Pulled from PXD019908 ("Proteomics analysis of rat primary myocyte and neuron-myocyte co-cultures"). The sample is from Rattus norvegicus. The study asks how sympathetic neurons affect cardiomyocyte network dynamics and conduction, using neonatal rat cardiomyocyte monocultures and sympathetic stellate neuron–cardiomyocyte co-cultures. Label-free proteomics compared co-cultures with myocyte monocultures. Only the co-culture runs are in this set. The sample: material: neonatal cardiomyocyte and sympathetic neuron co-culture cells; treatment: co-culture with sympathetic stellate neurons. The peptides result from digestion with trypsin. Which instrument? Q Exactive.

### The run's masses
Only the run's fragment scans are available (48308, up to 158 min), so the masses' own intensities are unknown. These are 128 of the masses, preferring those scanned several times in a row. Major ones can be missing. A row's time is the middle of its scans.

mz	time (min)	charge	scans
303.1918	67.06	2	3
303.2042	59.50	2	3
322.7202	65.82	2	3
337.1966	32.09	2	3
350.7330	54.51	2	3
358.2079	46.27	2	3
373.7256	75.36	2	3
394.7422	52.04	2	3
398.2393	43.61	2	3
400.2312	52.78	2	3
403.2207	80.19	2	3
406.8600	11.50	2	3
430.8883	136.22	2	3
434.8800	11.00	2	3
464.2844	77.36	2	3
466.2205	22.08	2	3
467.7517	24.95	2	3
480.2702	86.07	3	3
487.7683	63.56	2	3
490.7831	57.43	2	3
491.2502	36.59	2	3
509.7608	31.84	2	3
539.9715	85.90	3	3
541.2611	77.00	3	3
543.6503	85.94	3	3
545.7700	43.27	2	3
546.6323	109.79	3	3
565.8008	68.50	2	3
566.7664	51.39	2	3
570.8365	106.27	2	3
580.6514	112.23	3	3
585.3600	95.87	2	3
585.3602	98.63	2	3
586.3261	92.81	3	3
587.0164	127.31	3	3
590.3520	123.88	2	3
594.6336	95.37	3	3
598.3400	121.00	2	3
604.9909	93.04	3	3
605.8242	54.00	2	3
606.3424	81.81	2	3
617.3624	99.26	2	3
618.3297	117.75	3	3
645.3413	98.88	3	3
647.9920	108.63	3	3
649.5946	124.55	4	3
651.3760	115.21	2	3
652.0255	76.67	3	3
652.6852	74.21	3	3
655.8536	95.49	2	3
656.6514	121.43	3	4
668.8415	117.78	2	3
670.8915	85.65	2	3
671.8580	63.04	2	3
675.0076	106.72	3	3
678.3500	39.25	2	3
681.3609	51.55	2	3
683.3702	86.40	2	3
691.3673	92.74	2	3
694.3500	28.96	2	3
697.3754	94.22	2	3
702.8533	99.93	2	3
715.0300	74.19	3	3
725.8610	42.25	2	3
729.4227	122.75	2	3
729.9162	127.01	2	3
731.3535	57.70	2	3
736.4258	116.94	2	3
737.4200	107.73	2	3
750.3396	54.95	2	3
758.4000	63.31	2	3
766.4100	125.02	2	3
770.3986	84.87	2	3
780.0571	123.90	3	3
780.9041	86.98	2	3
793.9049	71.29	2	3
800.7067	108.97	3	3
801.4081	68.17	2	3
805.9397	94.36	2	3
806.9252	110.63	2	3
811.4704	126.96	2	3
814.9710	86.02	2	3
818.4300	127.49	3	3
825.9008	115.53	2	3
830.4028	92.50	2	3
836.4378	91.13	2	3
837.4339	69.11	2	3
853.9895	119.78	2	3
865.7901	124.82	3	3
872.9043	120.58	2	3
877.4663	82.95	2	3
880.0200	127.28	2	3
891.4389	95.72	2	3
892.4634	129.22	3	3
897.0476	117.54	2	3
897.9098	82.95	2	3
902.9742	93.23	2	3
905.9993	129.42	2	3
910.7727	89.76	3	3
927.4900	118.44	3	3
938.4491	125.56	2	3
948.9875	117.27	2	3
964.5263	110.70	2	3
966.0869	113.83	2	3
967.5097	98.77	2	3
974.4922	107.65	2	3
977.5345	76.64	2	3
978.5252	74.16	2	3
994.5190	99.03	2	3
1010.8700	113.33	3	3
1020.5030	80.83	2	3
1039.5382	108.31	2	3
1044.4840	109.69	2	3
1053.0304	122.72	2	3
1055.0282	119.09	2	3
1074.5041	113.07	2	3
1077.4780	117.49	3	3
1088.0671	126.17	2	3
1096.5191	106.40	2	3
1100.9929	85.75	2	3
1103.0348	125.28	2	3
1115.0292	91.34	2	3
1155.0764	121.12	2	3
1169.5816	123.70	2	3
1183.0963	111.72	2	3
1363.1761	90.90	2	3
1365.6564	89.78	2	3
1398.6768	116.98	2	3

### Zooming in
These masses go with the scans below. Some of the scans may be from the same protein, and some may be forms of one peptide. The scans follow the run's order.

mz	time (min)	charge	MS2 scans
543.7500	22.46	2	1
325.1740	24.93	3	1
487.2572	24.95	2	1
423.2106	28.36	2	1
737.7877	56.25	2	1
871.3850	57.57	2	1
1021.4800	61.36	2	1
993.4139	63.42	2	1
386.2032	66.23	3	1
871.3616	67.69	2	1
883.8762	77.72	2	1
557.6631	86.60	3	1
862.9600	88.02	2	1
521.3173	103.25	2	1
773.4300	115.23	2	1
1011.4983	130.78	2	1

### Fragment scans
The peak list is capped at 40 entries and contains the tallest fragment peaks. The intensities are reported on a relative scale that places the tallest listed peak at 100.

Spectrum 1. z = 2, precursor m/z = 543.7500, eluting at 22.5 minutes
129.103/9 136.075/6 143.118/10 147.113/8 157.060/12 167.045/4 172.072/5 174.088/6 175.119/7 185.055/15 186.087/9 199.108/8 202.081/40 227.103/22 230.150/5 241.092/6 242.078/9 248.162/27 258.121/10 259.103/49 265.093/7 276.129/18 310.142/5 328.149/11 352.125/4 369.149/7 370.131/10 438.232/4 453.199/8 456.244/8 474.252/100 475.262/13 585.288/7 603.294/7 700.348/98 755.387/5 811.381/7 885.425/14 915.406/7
Likeliest peptide: unassigned

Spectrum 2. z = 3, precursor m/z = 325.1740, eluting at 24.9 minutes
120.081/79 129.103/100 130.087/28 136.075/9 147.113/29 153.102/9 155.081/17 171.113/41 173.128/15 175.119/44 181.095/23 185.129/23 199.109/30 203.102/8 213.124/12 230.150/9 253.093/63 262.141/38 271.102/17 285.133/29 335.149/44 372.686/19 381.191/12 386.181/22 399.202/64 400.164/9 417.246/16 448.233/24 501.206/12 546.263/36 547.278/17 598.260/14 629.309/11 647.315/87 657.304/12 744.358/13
Likeliest peptide: KTPTFHDK
ID confidence: high
Protein: Cytochrome c oxidase subunit 7B, mitochondrial (Cox7b, P80431)
Labelled peaks:
120.081/79[F immonium] 129.103/100[y1-H2O] 130.087/28[y1-NH3] 136.075/9[?] 147.113/29[y1] 153.102/9[?] 155.081/17[?] 171.113/41[internal TP-CO] 173.128/15[?] 175.119/44[?] 181.095/23[internal TP-H2O] 185.129/23[?] 199.109/30[internal TP] 203.102/8[?] 213.124/12[b2-NH3] 230.150/9[b2] 253.093/63[internal HD] 262.141/38[y2] 271.102/17[?] 285.133/29[internal FH] 335.149/44[?] 372.686/19[y6^2] 381.191/12[y3-H2O] 386.181/22[internal TFH] 399.202/64[y3] 400.164/9[internal FHD] 417.246/16[?] 448.233/24[?] 501.206/12[internal TFHD] 546.263/36[y4] 547.278/17[?] 598.260/14[internal PTFHD] 629.309/11[y5-H2O] 647.315/87[y5] 657.304/12[?] 744.358/13[y6]

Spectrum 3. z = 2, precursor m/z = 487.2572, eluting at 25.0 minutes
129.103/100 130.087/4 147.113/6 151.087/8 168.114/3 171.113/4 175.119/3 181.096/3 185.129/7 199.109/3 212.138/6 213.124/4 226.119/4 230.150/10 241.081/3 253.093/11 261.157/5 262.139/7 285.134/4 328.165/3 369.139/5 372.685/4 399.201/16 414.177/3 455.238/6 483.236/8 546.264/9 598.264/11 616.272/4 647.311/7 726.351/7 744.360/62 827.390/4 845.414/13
The same neutral mass as scan 2, at another charge and at about the same time. The peaks in common include that scan's b2, y1, y2, y3, y4, y5, y6 and y6^2.
Likeliest peptide: KTPTFHDK
ID confidence: high
Protein: Cytochrome c oxidase subunit 7B, mitochondrial (Cox7b, P80431)
Labelled peaks:
129.103/100[y1-H2O] 130.087/4[y1-NH3] 147.113/6[y1] 151.087/8[?] 168.114/3[?] 171.113/4[internal TP-CO] 175.119/3[?] 181.096/3[internal TP-H2O] 185.129/7[?] 199.109/3[internal TP] 212.138/6[b2-H2O] 213.124/4[b2-NH3] 226.119/4[?] 230.150/10[b2] 241.081/3[?] 253.093/11[internal HD] 261.157/5[?] 262.139/7[y2] 285.134/4[internal FH] 328.165/3[?] 369.139/5[?] 372.685/4[y6^2] 399.201/16[y3] 414.177/3[?] 455.238/6[?] 483.236/8[internal PTFH] 546.264/9[y4] 598.264/11[internal PTFHD] 616.272/4[?] 647.311/7[y5] 726.351/7[y6-H2O] 744.360/62[y6] 827.390/4[b7] 845.414/13[y7]

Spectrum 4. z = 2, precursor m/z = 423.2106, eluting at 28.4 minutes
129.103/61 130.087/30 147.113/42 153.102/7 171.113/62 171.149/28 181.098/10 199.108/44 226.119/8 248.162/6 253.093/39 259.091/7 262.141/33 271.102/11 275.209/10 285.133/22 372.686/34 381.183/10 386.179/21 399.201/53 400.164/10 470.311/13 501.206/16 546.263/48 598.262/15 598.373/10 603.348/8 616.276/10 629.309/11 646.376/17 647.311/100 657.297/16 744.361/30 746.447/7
Against scan 3, this peptide measures about 128.09 Da lighter. Recurring here: scan 3's y1, y2, y3, y4, y5, y6 and y6^2.
Likeliest peptide: TPTFHDK
ID confidence: high
Protein: Cytochrome c oxidase subunit 7B, mitochondrial (Cox7b, P80431)
Labelled peaks:
129.103/61[y1-H2O] 130.087/30[y1-NH3] 147.113/42[y1] 153.102/7[?] 171.113/62[a2] 171.149/28[?] 181.098/10[b2-H2O] 199.108/44[b2] 226.119/8[?] 248.162/6[?] 253.093/39[internal HD] 259.091/7[?] 262.141/33[y2] 271.102/11[?] 275.209/10[?] 285.133/22[internal FH] 372.686/34[y6^2] 381.183/10[y3-H2O] 386.179/21[?] 399.201/53[y3] 400.164/10[internal FHD] 470.311/13[?] 501.206/16[internal TFHD] 546.263/48[y4] 598.262/15[internal PTFHD] 598.373/10[?] 603.348/8[?] 616.276/10[?] 629.309/11[y5-H2O] 646.376/17[?] 647.311/100[y5] 657.297/16[?] 744.361/30[y6] 746.447/7[?]

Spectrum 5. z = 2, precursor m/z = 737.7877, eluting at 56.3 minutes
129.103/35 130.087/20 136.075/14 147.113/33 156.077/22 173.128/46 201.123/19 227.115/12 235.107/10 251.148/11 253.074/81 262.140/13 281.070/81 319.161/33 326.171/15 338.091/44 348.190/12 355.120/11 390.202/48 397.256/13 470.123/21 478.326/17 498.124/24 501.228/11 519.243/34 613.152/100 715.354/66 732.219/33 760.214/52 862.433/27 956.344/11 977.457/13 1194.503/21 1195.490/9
Likeliest peptide: C[Pyro-carbamidomethyl]HGC[Carbamidomethyl]DFPVEAGDK
ID confidence: medium
Protein: LIM domain binding 3 (Ldb3, A0A096MJ01), if the peptide is right
Labelled peaks:
129.103/35[y1-H2O] 130.087/20[y1-NH3] 136.075/14[?] 147.113/33[y1] 156.077/22[?] 173.128/46[?] 201.123/19[?] 227.115/12[?] 235.107/10[?] 251.148/11[?] 253.074/81[a2] 262.140/13[y2] 281.070/81[b2] 319.161/33[y3] 326.171/15[internal PVE] 338.091/44[b3] 348.190/12[?] 355.120/11[internal HGC[Carbamidomethyl]] 390.202/48[y4] 397.256/13[?] 470.123/21[?] 478.326/17[?] 498.124/24[b4] 501.228/11[y5-H2O] 519.243/34[y5] 613.152/100[b5] 715.354/66[y7] 732.219/33[?] 760.214/52[b6] 862.433/27[y8] 956.344/11[b8] 977.457/13[y9] 1194.503/21[y11] 1195.490/9[?]

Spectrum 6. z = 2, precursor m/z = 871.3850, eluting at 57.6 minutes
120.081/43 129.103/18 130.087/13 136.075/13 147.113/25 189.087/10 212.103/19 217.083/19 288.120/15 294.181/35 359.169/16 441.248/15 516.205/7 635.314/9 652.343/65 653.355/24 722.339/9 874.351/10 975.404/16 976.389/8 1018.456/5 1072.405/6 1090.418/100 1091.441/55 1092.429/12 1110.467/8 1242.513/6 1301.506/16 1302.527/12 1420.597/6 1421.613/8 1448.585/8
Likeliest peptide: SEAATDREDDPNFFK
ID confidence: high
Protein: Glutamate dehydrogenase 1, mitochondrial (Glud1, P10860)
Labelled peaks:
120.081/43[F immonium] 129.103/18[y1-H2O] 130.087/13[y1-NH3] 136.075/13[?] 147.113/25[y1] 189.087/10[a2] 212.103/19[internal PN] 217.083/19[b2] 288.120/15[b3] 294.181/35[y2] 359.169/16[internal PNF] 441.248/15[y3] 516.205/7[internal DRED] 635.314/9[y5-NH3] 652.343/65[y5] 653.355/24[?] 722.339/9[?] 874.351/10[?] 975.404/16[b9] 976.389/8[?] 1018.456/5[?] 1072.405/6[b10-H2O] 1090.418/100[b10] 1091.441/55[?] 1092.429/12[?] 1110.467/8[?] 1242.513/6[?] 1301.506/16[b12] 1302.527/12[?] 1420.597/6[a13] 1421.613/8[?] 1448.585/8[b13]

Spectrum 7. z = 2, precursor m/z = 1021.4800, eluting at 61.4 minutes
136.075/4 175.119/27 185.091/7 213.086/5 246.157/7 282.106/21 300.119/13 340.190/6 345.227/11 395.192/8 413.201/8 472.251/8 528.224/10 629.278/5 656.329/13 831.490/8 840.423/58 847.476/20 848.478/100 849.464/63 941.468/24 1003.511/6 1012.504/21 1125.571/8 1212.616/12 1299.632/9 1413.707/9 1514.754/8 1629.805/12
Likeliest peptide: DPSLDTNSSLATPSPSPEAR
ID confidence: fairly high
Protein: LIM domain binding 3 (Ldb3, A0A096MJ01)
Labelled peaks:
136.075/4[?] 175.119/27[y1] 185.091/7[a2] 213.086/5[b2] 246.157/7[y2] 282.106/21[b3-H2O] 300.119/13[b3] 340.190/6[?] 345.227/11[?] 395.192/8[b4-H2O] 413.201/8[b4] 472.251/8[y4] 528.224/10[b5] 629.278/5[b6] 656.329/13[y6] 831.490/8[?] 840.423/58[y8] 847.476/20[?] 848.478/100[?] 849.464/63[?] 941.468/24[y9] 1003.511/6[?] 1012.504/21[y10] 1125.571/8[y11] 1212.616/12[y12] 1299.632/9[b13] 1413.707/9[y14] 1514.754/8[y15] 1629.805/12[?]

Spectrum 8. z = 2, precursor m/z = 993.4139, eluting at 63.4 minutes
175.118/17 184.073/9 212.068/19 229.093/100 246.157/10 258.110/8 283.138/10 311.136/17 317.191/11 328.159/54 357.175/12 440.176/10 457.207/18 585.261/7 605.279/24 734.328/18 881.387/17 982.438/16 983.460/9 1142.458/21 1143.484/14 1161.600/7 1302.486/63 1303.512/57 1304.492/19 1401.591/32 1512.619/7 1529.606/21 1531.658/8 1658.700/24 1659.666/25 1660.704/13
Likeliest peptide: NNVEQVC[Carbamidomethyl]C[Carbamidomethyl]TFEC[Carbamidomethyl]QAAR
ID confidence: high
Protein: Collagen alpha-1(VI) chain (Col6a1, D3ZUL3)
Labelled peaks:
175.118/17[y1] 184.073/9[?] 212.068/19[b2-NH3] 229.093/100[b2] 246.157/10[y2] 258.110/8[internal EQ] 283.138/10[?] 311.136/17[b3-NH3] 317.191/11[y3] 328.159/54[b3] 357.175/12[internal VEQ] 440.176/10[b4-NH3] 457.207/18[b4] 585.261/7[b5] 605.279/24[y5] 734.328/18[y6] 881.387/17[y7] 982.438/16[y8] 983.460/9[?] 1142.458/21[y9] 1143.484/14[?] 1161.600/7[?] 1302.486/63[y10] 1303.512/57[?] 1304.492/19[?] 1401.591/32[y11] 1512.619/7[y12-NH3] 1529.606/21[y12] 1531.658/8[?] 1658.700/24[y13] 1659.666/25[?] 1660.704/13[?]

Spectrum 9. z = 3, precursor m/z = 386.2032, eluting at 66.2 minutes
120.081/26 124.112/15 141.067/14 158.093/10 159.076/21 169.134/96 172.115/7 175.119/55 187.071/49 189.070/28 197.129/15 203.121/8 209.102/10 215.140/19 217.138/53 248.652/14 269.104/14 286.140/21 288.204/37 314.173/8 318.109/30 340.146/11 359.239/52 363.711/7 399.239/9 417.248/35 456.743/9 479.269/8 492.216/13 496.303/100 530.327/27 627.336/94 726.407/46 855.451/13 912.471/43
Likeliest peptide: IMGEVMHALR
ID confidence: high
Protein: LIM domain binding 3 (Ldb3, A0A096MJ01)
Labelled peaks:
120.081/26[?] 124.112/15[?] 141.067/14[?] 158.093/10[y1-NH3] 159.076/21[internal GE-CO] 169.134/96[?] 172.115/7[?] 175.119/55[y1] 187.071/49[internal GE] 189.070/28[internal MG] 197.129/15[?] 203.121/8[?] 209.102/10[internal HA] 215.140/19[?] 217.138/53[a2] 248.652/14[y4^2] 269.104/14[internal MH] 286.140/21[internal GEV] 288.204/37[y2] 314.173/8[y5^2] 318.109/30[internal MGE] 340.146/11[internal MHA] 359.239/52[y3] 363.711/7[y6^2] 399.239/9[?] 417.248/35[?] 456.743/9[y8^2] 479.269/8[y4-NH3] 492.216/13[?] 496.303/100[y4] 530.327/27[?] 627.336/94[y5] 726.407/46[y6] 855.451/13[y7] 912.471/43[y8]

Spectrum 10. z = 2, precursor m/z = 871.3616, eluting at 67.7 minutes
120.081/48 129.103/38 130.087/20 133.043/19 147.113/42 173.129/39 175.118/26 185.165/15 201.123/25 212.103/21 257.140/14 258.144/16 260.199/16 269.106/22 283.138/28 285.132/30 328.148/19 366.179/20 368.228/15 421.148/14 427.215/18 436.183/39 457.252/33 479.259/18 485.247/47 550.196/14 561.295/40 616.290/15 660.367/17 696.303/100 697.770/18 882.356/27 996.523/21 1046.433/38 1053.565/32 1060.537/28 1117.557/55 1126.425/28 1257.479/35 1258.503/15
Likeliest peptide: SLFHMEDGEPYC[Carbamidomethyl]EK
ID confidence: high
Protein: LIM domain binding 3 (Ldb3, A0A096MJ01)
Labelled peaks:
120.081/48[F immonium] 129.103/38[y1-H2O] 130.087/20[y1-NH3] 133.043/19[C(cam) immonium] 147.113/42[y1] 173.129/39[a2] 175.118/26[?] 185.165/15[?] 201.123/25[b2] 212.103/21[?] 257.140/14[internal FH-CO] 258.144/16[y2-H2O] 260.199/16[?] 269.106/22[internal HM] 283.138/28[?] 285.132/30[internal FH] 328.148/19[?] 366.179/20[?] 368.228/15[?] 421.148/14[?] 427.215/18[?] 436.183/39[y3] 457.252/33[a4] 479.259/18[?] 485.247/47[b4] 550.196/14[internal EPYC[Carbamidomethyl]] 561.295/40[?] 616.290/15[b5] 660.367/17[?] 696.303/100[y5] 697.770/18[y11^2] 882.356/27[y7] 996.523/21[?] 1046.433/38[b9] 1053.565/32[?] 1060.537/28[?] 1117.557/55[?] 1126.425/28[y9] 1257.479/35[y10] 1258.503/15[?]

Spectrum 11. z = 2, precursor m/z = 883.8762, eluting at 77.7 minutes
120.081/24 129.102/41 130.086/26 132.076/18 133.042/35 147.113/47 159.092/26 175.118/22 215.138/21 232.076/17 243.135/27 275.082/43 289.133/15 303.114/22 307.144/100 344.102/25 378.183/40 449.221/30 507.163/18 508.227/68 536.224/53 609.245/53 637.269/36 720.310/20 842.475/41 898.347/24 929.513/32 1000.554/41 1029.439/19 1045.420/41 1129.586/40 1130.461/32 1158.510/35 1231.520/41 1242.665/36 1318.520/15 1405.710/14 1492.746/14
Likeliest peptide: [Gln->pyro-Glu]-QTWHTTC[Carbamidomethyl]FIC[Carbamidomethyl]AAC[Carbamidomethyl]K
ID confidence: high
Protein: LIM domain binding 3 (Ldb3, A0A096MJ01)
Labelled peaks:
120.081/24[F immonium] 129.102/41[y1-H2O] 130.086/26[y1-NH3] 132.076/18[?] 133.042/35[C(cam) immonium] 147.113/47[y1] 159.092/26[W immonium] 175.118/22[?] 215.138/21[?] 232.076/17[internal C[Carbamidomethyl]A] 243.135/27[?] 275.082/43[?] 289.133/15[y2-H2O] 303.114/22[internal C[Carbamidomethyl]AA] 307.144/100[y2] 344.102/25[?] 378.183/40[y3] 449.221/30[y4] 507.163/18[?] 508.227/68[a4] 536.224/53[b4] 609.245/53[y5] 637.269/36[b5] 720.310/20[b6-H2O] 842.475/41[?] 898.347/24[b7] 929.513/32[?] 1000.554/41[?] 1029.439/19[y8] 1045.420/41[b8] 1129.586/40[?] 1130.461/32[y9] 1158.510/35[b9] 1231.520/41[y10] 1242.665/36[?] 1318.520/15[b10] 1405.710/14[?] 1492.746/14[?]

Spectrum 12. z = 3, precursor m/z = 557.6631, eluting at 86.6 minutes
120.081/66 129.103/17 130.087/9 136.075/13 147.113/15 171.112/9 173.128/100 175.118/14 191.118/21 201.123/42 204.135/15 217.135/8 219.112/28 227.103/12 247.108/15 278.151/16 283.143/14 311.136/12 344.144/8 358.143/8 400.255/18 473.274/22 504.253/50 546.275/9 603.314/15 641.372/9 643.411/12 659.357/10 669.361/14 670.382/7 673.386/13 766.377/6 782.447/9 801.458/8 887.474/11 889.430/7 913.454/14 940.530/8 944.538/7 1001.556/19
Likeliest peptide: no peptide assigned

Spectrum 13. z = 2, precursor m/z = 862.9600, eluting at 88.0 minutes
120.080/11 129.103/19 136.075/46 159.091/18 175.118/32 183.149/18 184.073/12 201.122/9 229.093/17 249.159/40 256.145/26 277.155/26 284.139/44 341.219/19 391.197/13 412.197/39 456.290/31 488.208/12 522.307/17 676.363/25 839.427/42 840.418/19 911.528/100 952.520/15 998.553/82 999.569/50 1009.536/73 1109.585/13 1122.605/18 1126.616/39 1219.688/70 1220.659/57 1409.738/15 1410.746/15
Likeliest peptide: LYNNPIGLYSAETLR with an M+1 precursor
ID confidence: high
Protein: LIM domain binding 3 (Ldb3, A0A096MJ01)
Labelled peaks:
120.080/11[?] 129.103/19[?] 136.075/46[Y immonium] 159.091/18[?] 175.118/32[y1] 183.149/18[?] 184.073/12[?] 201.122/9[?] 229.093/17[?] 249.159/40[a2] 256.145/26[?] 277.155/26[b2] 284.139/44[?] 341.219/19[?] 391.197/13[b3] 412.197/39[?] 456.290/31[?] 488.208/12[b4-NH3] 522.307/17[?] 676.363/25[y6] 839.427/42[y7] 840.418/19[?] 911.528/100[?] 952.520/15[y8] 998.553/82[?] 999.569/50[?] 1009.536/73[y9] 1109.585/13[?] 1122.605/18[y10] 1126.616/39[?] 1219.688/70[y11] 1220.659/57[?] 1409.738/15[?] 1410.746/15[?]

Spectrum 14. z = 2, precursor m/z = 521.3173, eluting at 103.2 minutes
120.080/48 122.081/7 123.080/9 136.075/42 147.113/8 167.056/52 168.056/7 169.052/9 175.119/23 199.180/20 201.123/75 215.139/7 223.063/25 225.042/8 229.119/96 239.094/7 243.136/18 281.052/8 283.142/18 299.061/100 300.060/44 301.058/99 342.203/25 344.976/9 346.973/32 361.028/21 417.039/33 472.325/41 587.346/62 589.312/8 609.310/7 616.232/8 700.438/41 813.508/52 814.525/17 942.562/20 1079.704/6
Likeliest peptide: VELIDLLAR
ID confidence: high
Protein: FRY microtubule binding protein (Fry, A0A096MKB4)
Labelled peaks:
120.080/48[?] 122.081/7[?] 123.080/9[?] 136.075/42[?] 147.113/8[?] 167.056/52[?] 168.056/7[?] 169.052/9[?] 175.119/23[y1] 199.180/20[?] 201.123/75[a2] 215.139/7[?] 223.063/25[?] 225.042/8[?] 229.119/96[b2] 239.094/7[?] 243.136/18[?] 281.052/8[?] 283.142/18[?] 299.061/100[?] 300.060/44[?] 301.058/99[?] 342.203/25[b3] 344.976/9[?] 346.973/32[?] 361.028/21[?] 417.039/33[?] 472.325/41[y4] 587.346/62[y5] 589.312/8[?] 609.310/7[?] 616.232/8[?] 700.438/41[y6] 813.508/52[y7] 814.525/17[?] 942.562/20[y8] 1079.704/6[?]

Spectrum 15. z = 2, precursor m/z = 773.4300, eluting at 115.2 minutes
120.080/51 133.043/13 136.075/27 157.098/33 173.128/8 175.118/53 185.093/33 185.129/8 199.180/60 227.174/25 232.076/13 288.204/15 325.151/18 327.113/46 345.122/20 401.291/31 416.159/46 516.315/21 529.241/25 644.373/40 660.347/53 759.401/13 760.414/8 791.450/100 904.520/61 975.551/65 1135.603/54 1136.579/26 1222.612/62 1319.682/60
Likeliest peptide: LLPSC[Carbamidomethyl]ALFQDLIR
ID confidence: fairly high
Protein: Polyprenal reductase (Srd5a3, Q5RJM1)
Labelled peaks:
120.080/51[F immonium] 133.043/13[C(cam) immonium] 136.075/27[?] 157.098/33[internal PS-CO] 173.128/8[?] 175.118/53[y1] 185.093/33[internal PS] 185.129/8[internal AL] 199.180/60[a2] 227.174/25[b2] 232.076/13[internal C[Carbamidomethyl]A] 288.204/15[y2] 325.151/18[?] 327.113/46[internal PSC[Carbamidomethyl]-H2O] 345.122/20[internal PSC[Carbamidomethyl]] 401.291/31[y3] 416.159/46[internal PSC[Carbamidomethyl]A] 516.315/21[y4] 529.241/25[internal PSC[Carbamidomethyl]AL] 644.373/40[y5] 660.347/53[y11^2] 759.401/13[?] 760.414/8[?] 791.450/100[y6] 904.520/61[y7] 975.551/65[y8] 1135.603/54[y9] 1136.579/26[?] 1222.612/62[y10] 1319.682/60[y11]

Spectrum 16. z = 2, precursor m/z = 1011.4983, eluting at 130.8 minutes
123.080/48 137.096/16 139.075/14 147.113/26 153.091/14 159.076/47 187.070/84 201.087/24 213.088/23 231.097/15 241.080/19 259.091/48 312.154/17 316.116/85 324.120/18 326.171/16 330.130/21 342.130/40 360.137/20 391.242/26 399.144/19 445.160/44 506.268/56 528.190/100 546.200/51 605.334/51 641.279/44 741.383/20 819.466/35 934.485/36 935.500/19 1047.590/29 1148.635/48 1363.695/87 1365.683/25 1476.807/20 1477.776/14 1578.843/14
Likeliest peptide: DAEETISQTIDTIVDMIK
ID confidence: high
Protein: Collagen alpha-1(VI) chain (Col6a1, D3ZUL3)
Labelled peaks:
123.080/48[?] 137.096/16[?] 139.075/14[?] 147.113/26[y1] 153.091/14[?] 159.076/47[a2] 187.070/84[b2] 201.087/24[internal AE] 213.088/23[internal ET-H2O] 231.097/15[internal ET] 241.080/19[internal EE-H2O] 259.091/48[internal EE] 312.154/17[?] 316.116/85[b3] 324.120/18[?] 326.171/16[?] 330.130/21[internal AEE] 342.130/40[?] 360.137/20[?] 391.242/26[y3] 399.144/19[?] 445.160/44[b4] 506.268/56[y4] 528.190/100[b5-H2O] 546.200/51[b5] 605.334/51[y5] 641.279/44[b6-H2O] 741.383/20[?] 819.466/35[y7] 934.485/36[y8] 935.500/19[?] 1047.590/29[y9] 1148.635/48[y10] 1363.695/87[y12] 1365.683/25[?] 1476.807/20[y13] 1477.776/14[?] 1578.843/14[?]

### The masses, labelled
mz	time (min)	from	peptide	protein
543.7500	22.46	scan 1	not assigned	-
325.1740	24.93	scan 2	KTPTFHDK	Cox7b
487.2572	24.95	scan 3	KTPTFHDK	Cox7b
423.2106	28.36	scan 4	TPTFHDK	Cox7b
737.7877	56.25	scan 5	C[Pyro-carbamidomethyl]HGC[Carbamidomethyl]DFPVEAGDK (uncertain)	Ldb3, if the peptide is right
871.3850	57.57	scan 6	SEAATDREDDPNFFK	Glud1
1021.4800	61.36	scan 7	DPSLDTNSSLATPSPSPEAR	Ldb3
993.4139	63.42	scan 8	NNVEQVC[Carbamidomethyl]C[Carbamidomethyl]TFEC[Carbamidomethyl]QAAR	Col6a1
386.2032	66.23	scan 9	IMGEVMHALR	Ldb3
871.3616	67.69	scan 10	SLFHMEDGEPYC[Carbamidomethyl]EK	Ldb3
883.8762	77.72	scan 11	[Gln->pyro-Glu]-QTWHTTC[Carbamidomethyl]FIC[Carbamidomethyl]AAC[Carbamidomethyl]K	Ldb3
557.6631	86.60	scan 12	not assigned	-
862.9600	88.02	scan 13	LYNNPIGLYSAETLR with an M+1 precursor	Ldb3
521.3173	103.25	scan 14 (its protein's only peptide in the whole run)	VELIDLLAR	Fry (rests on one peptide)
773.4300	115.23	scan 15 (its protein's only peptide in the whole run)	LLPSC[Carbamidomethyl]ALFQDLIR	Srd5a3 (rests on one peptide)
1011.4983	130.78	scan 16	DAEETISQTIDTIVDMIK	Col6a1

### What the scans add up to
- Scans 2, 3 and 4: 2 peptides of Cytochrome c oxidase subunit 7B, mitochondrial (Cox7b, P80431). These scans cover residues 29-36 of its 80 residues.
- Scans 7, 9, 10, 11 and 13: 5 peptides of LIM domain binding 3 (Ldb3, A0A096MJ01). These scans cover residues 153-172, 239-253, 661-684 and 690-703 of its 771 residues. Scan 5 may belong here too.
- Scans 8 and 16: 2 peptides of Collagen alpha-1(VI) chain (Col6a1, D3ZUL3). These scans cover residues 231-264 of its 1034 residues.